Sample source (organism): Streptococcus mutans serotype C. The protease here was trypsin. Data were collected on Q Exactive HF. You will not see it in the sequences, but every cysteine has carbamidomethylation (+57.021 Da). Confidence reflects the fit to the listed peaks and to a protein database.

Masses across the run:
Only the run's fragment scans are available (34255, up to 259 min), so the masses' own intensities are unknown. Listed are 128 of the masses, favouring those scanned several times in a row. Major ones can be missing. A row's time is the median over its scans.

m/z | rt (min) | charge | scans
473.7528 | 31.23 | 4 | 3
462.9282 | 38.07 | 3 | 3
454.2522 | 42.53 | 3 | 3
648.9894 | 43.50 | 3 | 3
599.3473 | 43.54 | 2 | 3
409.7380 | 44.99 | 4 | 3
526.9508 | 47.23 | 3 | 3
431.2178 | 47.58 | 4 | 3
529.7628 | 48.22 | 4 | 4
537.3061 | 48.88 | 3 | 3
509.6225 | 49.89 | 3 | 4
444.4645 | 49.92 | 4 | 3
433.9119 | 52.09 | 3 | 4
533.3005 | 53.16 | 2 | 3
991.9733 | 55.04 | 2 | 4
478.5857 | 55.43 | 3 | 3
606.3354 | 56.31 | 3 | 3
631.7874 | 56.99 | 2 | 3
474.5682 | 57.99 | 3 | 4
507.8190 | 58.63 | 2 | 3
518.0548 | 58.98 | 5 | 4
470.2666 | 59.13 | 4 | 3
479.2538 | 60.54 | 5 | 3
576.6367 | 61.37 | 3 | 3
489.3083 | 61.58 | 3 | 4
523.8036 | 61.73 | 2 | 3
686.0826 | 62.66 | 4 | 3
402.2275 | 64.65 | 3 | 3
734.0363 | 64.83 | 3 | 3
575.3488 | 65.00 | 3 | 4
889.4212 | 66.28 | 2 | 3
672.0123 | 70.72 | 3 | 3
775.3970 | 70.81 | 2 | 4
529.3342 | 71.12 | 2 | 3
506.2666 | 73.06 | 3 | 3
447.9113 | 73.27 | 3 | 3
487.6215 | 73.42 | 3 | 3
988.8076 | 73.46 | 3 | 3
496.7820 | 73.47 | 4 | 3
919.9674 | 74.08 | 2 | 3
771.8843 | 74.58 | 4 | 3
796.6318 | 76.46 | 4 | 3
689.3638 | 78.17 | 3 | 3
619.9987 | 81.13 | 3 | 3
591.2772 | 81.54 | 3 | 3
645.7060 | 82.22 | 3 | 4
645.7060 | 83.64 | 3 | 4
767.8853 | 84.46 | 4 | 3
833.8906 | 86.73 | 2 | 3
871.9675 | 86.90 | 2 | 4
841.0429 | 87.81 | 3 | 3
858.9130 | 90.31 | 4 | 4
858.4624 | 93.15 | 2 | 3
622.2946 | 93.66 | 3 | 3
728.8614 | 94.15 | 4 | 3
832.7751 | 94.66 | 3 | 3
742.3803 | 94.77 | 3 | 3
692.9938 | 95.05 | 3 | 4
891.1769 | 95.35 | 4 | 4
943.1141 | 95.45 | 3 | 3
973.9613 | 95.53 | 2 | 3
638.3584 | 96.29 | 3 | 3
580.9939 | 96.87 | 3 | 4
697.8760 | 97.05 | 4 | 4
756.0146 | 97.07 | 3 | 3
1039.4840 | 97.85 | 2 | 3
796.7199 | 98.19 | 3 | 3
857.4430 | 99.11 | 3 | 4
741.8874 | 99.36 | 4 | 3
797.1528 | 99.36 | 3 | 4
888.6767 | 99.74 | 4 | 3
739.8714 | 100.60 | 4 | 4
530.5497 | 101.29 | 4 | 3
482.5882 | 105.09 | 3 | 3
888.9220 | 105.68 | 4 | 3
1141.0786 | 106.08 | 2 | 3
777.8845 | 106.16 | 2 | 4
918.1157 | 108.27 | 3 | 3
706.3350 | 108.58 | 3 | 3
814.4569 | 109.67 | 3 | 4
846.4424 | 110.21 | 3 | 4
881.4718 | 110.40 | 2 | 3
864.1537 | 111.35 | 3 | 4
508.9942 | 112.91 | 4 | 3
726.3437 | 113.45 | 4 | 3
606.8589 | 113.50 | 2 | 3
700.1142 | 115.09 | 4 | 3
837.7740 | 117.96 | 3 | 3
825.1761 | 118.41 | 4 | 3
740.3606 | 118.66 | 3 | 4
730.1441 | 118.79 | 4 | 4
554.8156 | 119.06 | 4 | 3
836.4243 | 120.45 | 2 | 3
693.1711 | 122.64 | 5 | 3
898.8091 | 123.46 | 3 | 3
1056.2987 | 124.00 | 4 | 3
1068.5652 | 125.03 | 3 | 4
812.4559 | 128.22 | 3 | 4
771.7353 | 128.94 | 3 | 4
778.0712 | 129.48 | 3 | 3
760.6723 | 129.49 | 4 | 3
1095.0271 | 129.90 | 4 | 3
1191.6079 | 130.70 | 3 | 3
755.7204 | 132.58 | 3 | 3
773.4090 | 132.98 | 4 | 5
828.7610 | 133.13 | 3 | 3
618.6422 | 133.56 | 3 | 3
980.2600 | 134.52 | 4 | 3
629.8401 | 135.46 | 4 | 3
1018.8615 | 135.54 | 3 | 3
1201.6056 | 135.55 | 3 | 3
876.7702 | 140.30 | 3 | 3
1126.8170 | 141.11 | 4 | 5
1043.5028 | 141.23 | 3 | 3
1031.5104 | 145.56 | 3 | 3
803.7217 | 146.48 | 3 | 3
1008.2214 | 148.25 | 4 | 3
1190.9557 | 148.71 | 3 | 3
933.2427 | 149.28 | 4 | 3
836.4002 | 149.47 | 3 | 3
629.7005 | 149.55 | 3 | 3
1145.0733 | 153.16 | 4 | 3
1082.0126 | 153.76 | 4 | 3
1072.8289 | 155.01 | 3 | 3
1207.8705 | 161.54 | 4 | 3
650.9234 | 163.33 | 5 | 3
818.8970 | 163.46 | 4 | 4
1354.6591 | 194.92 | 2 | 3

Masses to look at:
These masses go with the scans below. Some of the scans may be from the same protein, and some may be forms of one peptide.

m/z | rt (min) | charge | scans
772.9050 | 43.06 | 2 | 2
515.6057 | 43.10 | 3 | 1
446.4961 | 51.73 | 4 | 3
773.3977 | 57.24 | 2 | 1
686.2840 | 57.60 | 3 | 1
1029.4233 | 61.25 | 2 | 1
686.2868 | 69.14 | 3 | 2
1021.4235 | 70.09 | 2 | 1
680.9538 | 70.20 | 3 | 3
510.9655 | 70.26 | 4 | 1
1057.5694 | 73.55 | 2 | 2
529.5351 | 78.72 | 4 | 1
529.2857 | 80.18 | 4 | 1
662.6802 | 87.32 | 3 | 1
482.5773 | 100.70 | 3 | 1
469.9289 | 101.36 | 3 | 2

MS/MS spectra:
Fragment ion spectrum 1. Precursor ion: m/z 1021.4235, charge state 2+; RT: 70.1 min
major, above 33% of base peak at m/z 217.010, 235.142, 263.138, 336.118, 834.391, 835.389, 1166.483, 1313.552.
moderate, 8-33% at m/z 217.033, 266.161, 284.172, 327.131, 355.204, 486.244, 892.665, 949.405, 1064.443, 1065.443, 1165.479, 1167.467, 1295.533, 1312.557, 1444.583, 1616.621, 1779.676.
Peaks accounted for: nothing assigned
Best hit: unassigned

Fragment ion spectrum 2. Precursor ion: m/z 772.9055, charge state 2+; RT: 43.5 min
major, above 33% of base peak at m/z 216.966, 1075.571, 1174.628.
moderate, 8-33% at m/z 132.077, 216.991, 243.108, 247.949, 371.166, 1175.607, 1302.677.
Peaks accounted for:
243.108 → b2
371.166 → b3
1075.571 → y10
1174.628 → y11
Best hit: NQQVGNSEIITSVR (0.60); else something else (0.40)

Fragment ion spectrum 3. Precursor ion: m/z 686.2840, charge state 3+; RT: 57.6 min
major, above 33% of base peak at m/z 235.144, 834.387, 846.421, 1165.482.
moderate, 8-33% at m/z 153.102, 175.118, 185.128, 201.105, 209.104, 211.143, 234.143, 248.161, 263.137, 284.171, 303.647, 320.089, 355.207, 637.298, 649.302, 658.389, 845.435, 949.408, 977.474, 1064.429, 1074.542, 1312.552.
Peaks accounted for:
209.104 → int(AH)
235.144 → a2
263.137 → b2
284.171 → y2
320.089 → int(GDM(ox))
355.207 → y3
649.302 → y5
834.387 → y7
949.408 → y8
1064.429 → y9
1165.482 → y10
1312.552 → y11
Best hit: VYYGDM(ox)FTDDGQYMAHK (0.99)

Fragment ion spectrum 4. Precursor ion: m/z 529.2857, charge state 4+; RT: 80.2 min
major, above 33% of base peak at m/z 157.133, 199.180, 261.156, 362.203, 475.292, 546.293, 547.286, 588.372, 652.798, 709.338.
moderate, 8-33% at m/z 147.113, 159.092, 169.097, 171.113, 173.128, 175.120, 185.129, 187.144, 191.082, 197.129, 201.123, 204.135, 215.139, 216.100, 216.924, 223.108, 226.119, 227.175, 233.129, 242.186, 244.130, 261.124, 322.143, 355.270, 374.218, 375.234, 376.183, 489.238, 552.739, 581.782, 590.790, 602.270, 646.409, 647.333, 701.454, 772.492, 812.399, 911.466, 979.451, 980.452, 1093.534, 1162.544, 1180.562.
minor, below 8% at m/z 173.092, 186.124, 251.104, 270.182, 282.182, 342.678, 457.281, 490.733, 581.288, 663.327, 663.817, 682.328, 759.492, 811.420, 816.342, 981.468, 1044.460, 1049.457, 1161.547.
Peaks accounted for:
147.113 → y1
173.092 → y3-NH3++
244.130 → y2-NH3
261.156 → y2
362.203 → y3
376.183 → b3-NH3
457.281 → y4-H2O
475.292 → y4
547.286 → b14+++
581.288 → b10-H2O++
581.782 → b10-NH3++
588.372 → y5
701.454 → y6
772.492 → y7
811.420 → b14-H2O++
1162.544 → b10-NH3
Best hit: KYTHYNTALSYALLLTNK (0.90)

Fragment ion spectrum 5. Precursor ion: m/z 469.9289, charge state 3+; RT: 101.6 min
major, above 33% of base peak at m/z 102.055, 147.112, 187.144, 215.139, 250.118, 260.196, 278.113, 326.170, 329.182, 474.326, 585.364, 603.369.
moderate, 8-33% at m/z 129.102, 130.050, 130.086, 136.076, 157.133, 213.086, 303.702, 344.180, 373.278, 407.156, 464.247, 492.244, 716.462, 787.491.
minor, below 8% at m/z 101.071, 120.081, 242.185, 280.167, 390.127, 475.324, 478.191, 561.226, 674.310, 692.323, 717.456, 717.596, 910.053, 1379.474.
Peaks accounted for:
102.055 → immonium E
129.102 → y1-H2O
130.086 → y1-NH3
136.076 → immonium Y
147.112 → y1
187.144 → y3++
215.139 → b2
242.185 → y2-H2O
250.118 → int(NY-CO)
260.196 → y2
278.113 → int(NY)
326.170 → int(IET-H2O)
329.182 → b3
344.180 → int(IET)
373.278 → y3
407.156 → int(NYE)
464.247 → a4
474.326 → y4
478.191 → int(NYEA)
492.244 → b4
585.364 → y5-H2O
603.369 → y5
674.310 → b6-H2O
692.323 → b6
787.491 → y7
Best hit: TINYEAIETLLK (0.99)

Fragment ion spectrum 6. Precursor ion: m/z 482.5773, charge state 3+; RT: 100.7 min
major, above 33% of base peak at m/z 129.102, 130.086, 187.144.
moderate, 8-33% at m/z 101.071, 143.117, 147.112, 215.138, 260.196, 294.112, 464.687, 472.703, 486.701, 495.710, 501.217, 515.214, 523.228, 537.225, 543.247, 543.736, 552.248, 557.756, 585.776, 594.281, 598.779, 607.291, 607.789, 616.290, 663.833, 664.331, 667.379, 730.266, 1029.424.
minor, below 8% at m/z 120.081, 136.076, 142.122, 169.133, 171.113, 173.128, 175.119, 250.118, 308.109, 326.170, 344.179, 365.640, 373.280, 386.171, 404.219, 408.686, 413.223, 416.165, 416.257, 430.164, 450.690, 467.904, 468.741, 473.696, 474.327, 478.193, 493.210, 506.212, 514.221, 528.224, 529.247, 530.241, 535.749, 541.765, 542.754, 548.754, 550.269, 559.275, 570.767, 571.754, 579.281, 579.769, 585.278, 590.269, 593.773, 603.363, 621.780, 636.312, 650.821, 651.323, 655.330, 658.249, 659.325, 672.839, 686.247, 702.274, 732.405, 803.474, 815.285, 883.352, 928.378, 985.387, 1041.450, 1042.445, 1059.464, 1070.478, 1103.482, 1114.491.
Relative to scan 5, this peptide measures about 37.95 Da heavier. The peaks in common include that scan's b2, y1, y2, y3, y3++, y4 and y5. Moved by the same mass: that scan's b6 to 730.266.
Peaks accounted for:
129.102 → y1-H2O
130.086 → y1-NH3
136.076 → immonium Y
147.112 → y1
187.144 → y3++
215.138 → b2
260.196 → y2
326.170 → int(IET-H2O)
344.179 → int(IET)
373.280 → y3
468.741 → y8-H2O++
474.327 → y4
550.269 → y9-H2O++
559.275 → y9++
603.363 → y5
607.291 → y10-H2O++
607.789 → y10-NH3++
616.290 → y10++
663.833 → y11-H2O++
664.331 → y11-H2O++ isotope
672.839 → y11++
702.274 → a6
730.266 → b6
Best hit: TINYEAIETLLK, carrying a calcium ion in place of two protons (+37.947 Da) at an undetermined site (0.90)

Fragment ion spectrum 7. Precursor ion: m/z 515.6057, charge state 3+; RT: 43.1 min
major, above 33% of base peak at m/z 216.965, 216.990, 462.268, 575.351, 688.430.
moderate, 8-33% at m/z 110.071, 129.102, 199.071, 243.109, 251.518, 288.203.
Peaks accounted for:
243.109 → b2
462.268 → y4
575.351 → y5
688.430 → y6
Best hit: NQQVGNSEIITSVR (0.90)

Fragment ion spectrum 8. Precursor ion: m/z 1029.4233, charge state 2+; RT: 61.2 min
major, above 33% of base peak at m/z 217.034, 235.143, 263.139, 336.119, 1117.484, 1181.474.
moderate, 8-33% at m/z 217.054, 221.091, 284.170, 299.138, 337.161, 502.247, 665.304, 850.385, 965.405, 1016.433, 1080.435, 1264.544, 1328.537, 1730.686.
Peaks accounted for:
221.091 → int(YG)
235.143 → a2
263.139 → b2
284.170 → y2
336.119 → int(YGD)
502.247 → y4
665.304 → y5
850.385 → y7
965.405 → y8
1016.433 → y9-CH4SO
1080.435 → y9
1117.484 → y10-CH4SO
1181.474 → y10
1264.544 → y11-CH4SO
1328.537 → y11
Best hit: VYYGDMFTDDGQYM(ox)AHK isolated at M+1 (0.99)

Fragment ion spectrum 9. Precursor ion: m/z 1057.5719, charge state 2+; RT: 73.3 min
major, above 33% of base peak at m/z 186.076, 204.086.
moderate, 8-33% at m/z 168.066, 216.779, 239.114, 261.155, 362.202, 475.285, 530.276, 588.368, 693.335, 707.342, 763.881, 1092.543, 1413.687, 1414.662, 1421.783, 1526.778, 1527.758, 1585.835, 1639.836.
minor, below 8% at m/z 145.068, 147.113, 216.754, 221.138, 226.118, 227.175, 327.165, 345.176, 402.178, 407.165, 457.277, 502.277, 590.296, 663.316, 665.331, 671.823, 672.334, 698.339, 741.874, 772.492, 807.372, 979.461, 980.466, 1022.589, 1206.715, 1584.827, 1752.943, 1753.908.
Same neutral mass as scan 4, at another charge, but 7 min earlier. Recurring here: that scan's y1, y2, y3, y4, y5 and y7.
Peaks accounted for:
147.113 → y1
227.175 → int(LL)
239.114 → int(TH)
261.155 → y2
345.176 → y3-NH3
362.202 → y3
402.178 → int(YTH)
457.277 → y4-H2O
475.285 → y4
502.277 → a4
530.276 → b4
588.368 → y5
590.296 → b10++
663.316 → b11-NH3++
671.823 → b11++
693.335 → b5
698.339 → b12-H2O++
707.342 → b12++
763.881 → b13++
772.492 → y7
807.372 → b6
979.461 → b8
980.466 → b8 isotope
1022.589 → y9
1092.543 → b9
1206.715 → y11
1413.687 → b12
1421.783 → y13
1526.778 → b13
1639.836 → b14
1752.943 → b15
Best hit: KYTHYNTALSYALLLTNK (0.99)

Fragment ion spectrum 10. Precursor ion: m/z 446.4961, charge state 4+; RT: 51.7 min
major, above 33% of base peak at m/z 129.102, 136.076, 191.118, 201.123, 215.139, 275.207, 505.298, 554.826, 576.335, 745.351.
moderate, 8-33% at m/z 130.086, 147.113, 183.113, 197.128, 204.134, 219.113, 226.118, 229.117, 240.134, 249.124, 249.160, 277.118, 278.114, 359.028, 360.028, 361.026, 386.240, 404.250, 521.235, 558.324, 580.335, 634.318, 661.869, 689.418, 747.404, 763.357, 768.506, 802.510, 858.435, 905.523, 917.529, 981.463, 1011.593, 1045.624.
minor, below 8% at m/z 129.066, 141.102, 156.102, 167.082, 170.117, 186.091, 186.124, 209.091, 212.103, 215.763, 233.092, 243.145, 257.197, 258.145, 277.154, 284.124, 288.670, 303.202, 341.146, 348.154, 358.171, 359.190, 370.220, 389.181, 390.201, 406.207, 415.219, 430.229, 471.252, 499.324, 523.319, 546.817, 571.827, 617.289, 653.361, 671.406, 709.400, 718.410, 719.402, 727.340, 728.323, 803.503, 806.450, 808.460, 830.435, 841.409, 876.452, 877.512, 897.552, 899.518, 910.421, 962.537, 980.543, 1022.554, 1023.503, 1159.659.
Peaks accounted for:
129.102 → y1-H2O
130.086 → y1-NH3
136.076 → immonium Y
147.113 → y1
191.118 → a2
219.113 → b2
257.197 → y2-H2O
275.207 → y2
288.670 → y5++
348.154 → b3
358.171 → int(NKD)
359.190 → int(TEK)
386.240 → y3-H2O
390.201 → int(FEI)
404.250 → y3
406.207 → int(YNK)
415.219 → int(LATE)
430.229 → int(ATEK)
471.252 → int(NKDL)
505.298 → y4
521.235 → int(YNKD)
523.319 → y9++
558.324 → y5-H2O
571.827 → y10-NH3++
576.335 → y5
580.335 → y10++
653.361 → y11-NH3++
661.869 → y11++
671.406 → y6-H2O
689.418 → y6
709.400 → y12-H2O++
718.410 → y12++
802.510 → y7
899.518 → y8-H2O
917.529 → y8
981.463 → b8
1045.624 → y9
1159.659 → y10
Best hit: AFEIYNKDLLATEKK (0.99)
Likely interfering peptide: DLPNELRPVVGK (3+), giving y2 204.134, b2 229.117, y3 303.202, y5 499.324, y7 768.506, y8 897.552, y9 1011.593

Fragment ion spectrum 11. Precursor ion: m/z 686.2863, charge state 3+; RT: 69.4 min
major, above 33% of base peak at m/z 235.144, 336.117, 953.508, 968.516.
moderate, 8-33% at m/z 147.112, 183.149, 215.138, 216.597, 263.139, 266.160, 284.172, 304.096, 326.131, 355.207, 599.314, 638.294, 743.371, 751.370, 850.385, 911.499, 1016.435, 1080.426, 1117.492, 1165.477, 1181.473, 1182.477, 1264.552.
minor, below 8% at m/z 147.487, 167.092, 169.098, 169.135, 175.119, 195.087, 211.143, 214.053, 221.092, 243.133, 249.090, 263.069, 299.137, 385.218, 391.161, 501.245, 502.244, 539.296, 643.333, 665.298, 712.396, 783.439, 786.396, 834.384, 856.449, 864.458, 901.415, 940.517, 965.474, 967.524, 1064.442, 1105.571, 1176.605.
The same precursor as scan 3, but 12 min later. A modification may sit on another residue here, which would move the fragments between the two sites. Shared peaks include scan 3's b2, y2 and y3.
Peaks accounted for:
147.112 → y1
235.144 → a2
263.139 → b2
266.160 → y2-H2O
284.172 → y2
304.096 → int(GDM)
336.117 → int(YGD)
355.207 → y3
502.244 → y4
665.298 → y5
850.385 → y7
901.415 → y8-CH4SO
1016.435 → y9-CH4SO
1080.426 → y9
1117.492 → y10-CH4SO
1181.473 → y10
1182.477 → y10 isotope
1264.552 → y11-CH4SO
Best hit: VYYGDMFTDDGQYM(ox)AHK (0.98)

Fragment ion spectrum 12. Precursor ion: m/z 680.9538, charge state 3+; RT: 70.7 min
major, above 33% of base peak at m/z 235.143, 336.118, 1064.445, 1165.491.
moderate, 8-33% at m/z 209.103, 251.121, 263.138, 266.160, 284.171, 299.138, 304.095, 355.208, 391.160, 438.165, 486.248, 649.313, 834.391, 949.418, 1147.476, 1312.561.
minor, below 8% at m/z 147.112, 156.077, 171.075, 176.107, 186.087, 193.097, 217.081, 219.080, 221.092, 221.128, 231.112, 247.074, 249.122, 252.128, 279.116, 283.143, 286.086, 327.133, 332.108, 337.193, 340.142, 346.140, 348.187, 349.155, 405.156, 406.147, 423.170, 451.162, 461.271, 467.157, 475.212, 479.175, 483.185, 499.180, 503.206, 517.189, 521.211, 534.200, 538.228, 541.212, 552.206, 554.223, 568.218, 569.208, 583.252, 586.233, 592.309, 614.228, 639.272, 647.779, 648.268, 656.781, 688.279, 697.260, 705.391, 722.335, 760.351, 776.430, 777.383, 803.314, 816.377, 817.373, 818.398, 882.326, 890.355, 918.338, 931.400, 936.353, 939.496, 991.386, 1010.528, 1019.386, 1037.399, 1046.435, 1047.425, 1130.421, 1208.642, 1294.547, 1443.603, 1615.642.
Relative to scan 3, this peptide measures about 15.99 Da lighter. The peaks in common include scan 3's y2, y3, y5, y7, y8, y9, y10 and y11.
Peaks accounted for:
147.112 → y1
186.087 → int(GQ)
193.097 → int(YG-CO)
209.103 → int(AH)
217.081 → int(TD)
219.080 → int(DM-CO)
221.092 → int(YG)
221.128 → int(FT-CO)
231.112 → int(FT-H2O)
235.143 → a2
247.074 → int(DM)
249.122 → int(FT)
251.121 → int(MF-CO)
263.138 → b2
266.160 → y2-H2O
279.116 → int(MF)
284.171 → y2
299.138 → int(YY-CO)
304.095 → int(GDM)
327.133 → int(YY)
332.108 → int(TDD)
336.118 → int(YGD)
340.142 → int(MAH)
355.208 → y3
423.170 → int(QYM)
451.162 → int(GDMF)
467.157 → int(YGDM)
475.212 → y8++
479.175 → int(FTDD)
486.248 → y4
499.180 → int(YYGD)
503.206 → int(YMAH)
583.252 → y10++
647.779 → y11-H2O++
648.268 → y11-NH3++
649.313 → y5
656.781 → y11++
834.391 → y7
931.400 → y8-H2O
949.418 → y8
1046.435 → y9-H2O
1047.425 → y9-NH3
1064.445 → y9
1147.476 → y10-H2O
1165.491 → y10
1294.547 → y11-H2O
1312.561 → y11
1443.603 → y12
1615.642 → y14
Best hit: VYYGDMFTDDGQYMAHK (0.99)

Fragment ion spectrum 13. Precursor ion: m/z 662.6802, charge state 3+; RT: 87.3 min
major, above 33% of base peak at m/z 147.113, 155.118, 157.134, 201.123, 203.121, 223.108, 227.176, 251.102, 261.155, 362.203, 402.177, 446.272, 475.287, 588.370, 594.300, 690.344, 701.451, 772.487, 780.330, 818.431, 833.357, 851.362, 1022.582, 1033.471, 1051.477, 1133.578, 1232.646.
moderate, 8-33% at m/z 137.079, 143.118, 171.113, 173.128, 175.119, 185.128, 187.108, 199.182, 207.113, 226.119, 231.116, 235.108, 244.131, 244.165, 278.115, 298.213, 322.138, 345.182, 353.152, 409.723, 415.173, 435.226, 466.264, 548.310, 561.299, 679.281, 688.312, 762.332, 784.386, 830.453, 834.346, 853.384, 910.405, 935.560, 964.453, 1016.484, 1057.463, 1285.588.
Compared with scan 4, the neutral mass is about 128.09 Da lighter. Recurring here: scan 4's y1, y2, y3, y4, y5, y6 and y7.
Peaks accounted for:
147.113 → y1
157.134 → int(AL-CO)
173.128 → int(LS-CO)
185.128 → int(AL)
199.182 → int(LL-CO)
201.123 → int(LS)
207.113 → int(YA-CO)
223.108 → int(SY-CO)
227.176 → int(LL)
235.108 → int(YA)
244.131 → y2-NH3
251.102 → int(SY)
261.155 → y2
278.115 → int(YN)
298.213 → int(ALL)
322.138 → int(SYA)
345.182 → y3-NH3
362.203 → y3
402.177 → b3
415.173 → int(HYN)
435.226 → int(ALSY)
475.287 → y4
588.370 → y5
679.281 → b5
701.451 → y6
762.332 → b6-H2O
772.487 → y7
780.330 → b6
833.357 → b7-H2O
834.346 → b7-NH3
851.362 → b7
935.560 → y8
964.453 → b8
1022.582 → y9
1033.471 → b9-H2O
1051.477 → b9
1285.588 → b11
Best hit: YTHYNTALSYALLLTNK (0.99)

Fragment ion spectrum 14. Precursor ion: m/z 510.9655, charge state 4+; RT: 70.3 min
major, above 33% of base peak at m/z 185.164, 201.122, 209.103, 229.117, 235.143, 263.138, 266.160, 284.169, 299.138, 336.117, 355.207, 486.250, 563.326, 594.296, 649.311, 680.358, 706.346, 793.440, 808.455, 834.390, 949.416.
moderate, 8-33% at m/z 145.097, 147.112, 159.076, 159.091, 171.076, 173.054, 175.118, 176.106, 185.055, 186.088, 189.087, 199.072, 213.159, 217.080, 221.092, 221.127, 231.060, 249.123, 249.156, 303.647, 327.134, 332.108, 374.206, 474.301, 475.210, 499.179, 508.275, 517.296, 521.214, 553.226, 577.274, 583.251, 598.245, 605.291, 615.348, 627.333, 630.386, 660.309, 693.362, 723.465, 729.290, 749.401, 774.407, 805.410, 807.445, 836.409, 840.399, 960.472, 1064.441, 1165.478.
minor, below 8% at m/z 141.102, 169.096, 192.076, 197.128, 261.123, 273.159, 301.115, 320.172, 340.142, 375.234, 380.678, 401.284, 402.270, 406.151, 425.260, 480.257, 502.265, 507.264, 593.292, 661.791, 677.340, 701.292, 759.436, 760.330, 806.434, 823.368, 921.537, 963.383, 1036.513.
The same neutral mass as scan 12, in a different charge state and at about the same time. The peaks in common include scan 12's y4, y5, y7, y8, y8++, y9, y10 and y10++.
Peaks accounted for:
147.112 → y1
235.143 → a2
263.138 → b2
266.160 → y2-H2O
284.169 → y2
301.115 → int(DGQ)
332.108 → int(TDD)
336.117 → int(YGD)
340.142 → int(MAH)
355.207 → y3
380.678 → y6-NH3++
475.210 → y8++
486.250 → y4
499.179 → int(YYGD)
583.251 → y10++
598.245 → b5
649.311 → y5
701.292 → a6
729.290 → b6
760.330 → y6-NH3
834.390 → y7
949.416 → y8
1064.441 → y9
1165.478 → y10
Best hit: VYYGDMFTDDGQYMAHK (0.99)

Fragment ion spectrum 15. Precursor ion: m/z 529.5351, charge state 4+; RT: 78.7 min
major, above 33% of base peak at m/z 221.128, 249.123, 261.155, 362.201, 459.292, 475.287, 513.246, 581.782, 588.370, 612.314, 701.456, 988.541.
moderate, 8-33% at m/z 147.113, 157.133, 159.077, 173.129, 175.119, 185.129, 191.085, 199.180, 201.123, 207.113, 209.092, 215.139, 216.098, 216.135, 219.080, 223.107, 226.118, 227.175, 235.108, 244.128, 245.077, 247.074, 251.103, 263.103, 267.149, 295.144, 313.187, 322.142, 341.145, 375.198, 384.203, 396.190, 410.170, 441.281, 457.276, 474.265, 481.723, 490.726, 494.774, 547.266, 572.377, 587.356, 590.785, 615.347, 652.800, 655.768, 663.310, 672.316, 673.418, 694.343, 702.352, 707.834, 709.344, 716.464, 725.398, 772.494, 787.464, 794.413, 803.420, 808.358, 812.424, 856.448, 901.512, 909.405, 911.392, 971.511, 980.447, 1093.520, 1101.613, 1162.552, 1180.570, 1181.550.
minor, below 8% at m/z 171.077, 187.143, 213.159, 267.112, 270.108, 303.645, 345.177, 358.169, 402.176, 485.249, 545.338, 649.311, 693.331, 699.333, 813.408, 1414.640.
Relative to scan 9, this peptide measures about 0.98 Da heavier. The peaks in common include scan 9's b5, y1, y2, y3, y4, y5 and y7. Moved by the same mass, divided by the ion's charge: scan 9's b6 to 808.358, b8 to 980.447, b9 to 1093.520, b10++ to 590.785, b11++ to 672.316.
Peaks accounted for:
147.113 → y1
244.128 → y2-NH3
261.155 → y2
345.177 → y3-NH3
362.201 → y3
375.198 → b3-H2O
402.176 → int(YTH)
457.276 → y4-H2O
475.287 → y4
481.723 → b8-H2O++
490.726 → b8++
513.246 → b4-NH3
547.266 → b9++
581.782 → b10-H2O++
588.370 → y5
590.785 → b10++
663.310 → b11-H2O++
672.316 → b11++
693.331 → b5
699.333 → b12-NH3++
701.456 → y6
707.834 → b12++
772.494 → y7
808.358 → b6
909.405 → b7
980.447 → b8
1093.520 → b9
1162.552 → b10-H2O
1180.570 → b10
1414.640 → b12
Best hit: KYTHYN(deam)TALSYALLLTNK (0.95)

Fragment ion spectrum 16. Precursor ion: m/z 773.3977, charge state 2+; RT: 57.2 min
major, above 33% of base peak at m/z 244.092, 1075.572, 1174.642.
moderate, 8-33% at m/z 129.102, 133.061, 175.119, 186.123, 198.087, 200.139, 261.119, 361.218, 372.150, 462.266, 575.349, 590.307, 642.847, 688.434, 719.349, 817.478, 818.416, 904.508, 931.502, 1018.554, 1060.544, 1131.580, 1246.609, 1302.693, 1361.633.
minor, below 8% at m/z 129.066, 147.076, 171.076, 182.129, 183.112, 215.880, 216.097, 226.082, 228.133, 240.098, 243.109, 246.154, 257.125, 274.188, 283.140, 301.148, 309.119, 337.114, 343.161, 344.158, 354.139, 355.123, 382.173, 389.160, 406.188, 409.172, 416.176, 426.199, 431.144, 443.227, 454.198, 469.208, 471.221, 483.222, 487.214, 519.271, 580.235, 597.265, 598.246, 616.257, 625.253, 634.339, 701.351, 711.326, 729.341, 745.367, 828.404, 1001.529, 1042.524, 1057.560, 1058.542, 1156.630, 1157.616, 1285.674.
Compared with scan 7, the neutral mass is about 0.99 Da heavier. Shared peaks include that scan's y4, y5 and y6. Moved by the same mass: that scan's b2 to 244.092.
Peaks accounted for:
175.119 → y1
200.139 → int(QV-CO)
216.097 → a2
226.082 → b2-H2O
228.133 → int(QV)
244.092 → b2
274.188 → y2
344.158 → a3
354.139 → b3-H2O
355.123 → b3-NH3
361.218 → y3
372.150 → b3
443.227 → a4
462.266 → y4
471.221 → b4
575.349 → y5
625.253 → b6-NH3
642.847 → y12-H2O++
688.434 → y6
817.478 → y7
904.508 → y8
1001.529 → y9-NH3
1018.554 → y9
1057.560 → y10-H2O
1058.542 → y10-NH3
1075.572 → y10
1156.630 → y11-H2O
1157.616 → y11-NH3
1174.642 → y11
1285.674 → y12-NH3
1302.693 → y12
Best hit: NQ(deam)QVGNSEIITSVR (0.65); else N(deam)QQVGNSEIITSVR (0.30)
Same sequence; the site is what is uncertain.

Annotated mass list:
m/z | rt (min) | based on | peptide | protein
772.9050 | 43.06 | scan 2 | NQQVGNSEIITSVR (uncertain) | gtfB (or a close relative), if the peptide is right
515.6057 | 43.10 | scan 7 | NQQVGNSEIITSVR | gtfB (or a close relative)
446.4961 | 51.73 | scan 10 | AFEIYNKDLLATEKK | gtfB (or a close relative)
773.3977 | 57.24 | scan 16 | NQ(deam)QVGNSEIITSVR (site uncertain) | gtfB (or a close relative)
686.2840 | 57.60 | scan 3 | VYYGDM(ox)FTDDGQYMAHK | gtfB (or a close relative)
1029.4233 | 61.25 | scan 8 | VYYGDMFTDDGQYM(ox)AHK isolated at M+1 | gtfB (or a close relative)
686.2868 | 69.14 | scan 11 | VYYGDMFTDDGQYM(ox)AHK | gtfB (or a close relative)
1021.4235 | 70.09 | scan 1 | not assigned | -
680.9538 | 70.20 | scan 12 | VYYGDMFTDDGQYMAHK | gtfB (or a close relative)
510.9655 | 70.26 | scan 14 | VYYGDMFTDDGQYMAHK | gtfB (or a close relative)
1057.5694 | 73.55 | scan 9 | KYTHYNTALSYALLLTNK | gtfB (or a close relative)
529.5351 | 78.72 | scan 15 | KYTHYN(deam)TALSYALLLTNK | gtfB (or a close relative)
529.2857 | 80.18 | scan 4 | KYTHYNTALSYALLLTNK | gtfB (or a close relative)
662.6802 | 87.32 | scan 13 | YTHYNTALSYALLLTNK | gtfB (or a close relative)
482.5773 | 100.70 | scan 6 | TINYEAIETLLK plus a calcium ion in place of two protons (+37.947 Da), site not determined | gtfB (or a close relative)
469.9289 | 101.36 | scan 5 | TINYEAIETLLK | gtfB (or a close relative)

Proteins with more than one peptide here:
- Scans 3, 4, 5, 6, 7, 8, 9, 10, 11, 12, 13, 14, 15 and 16: 6 peptides of Glucosyltransferase-I (gtfB, P08987). These scans cover residues 594-625, 631-659 and 673-686 of its 1476 residues. Each could also come from a close relative. Scan 2 may belong here too.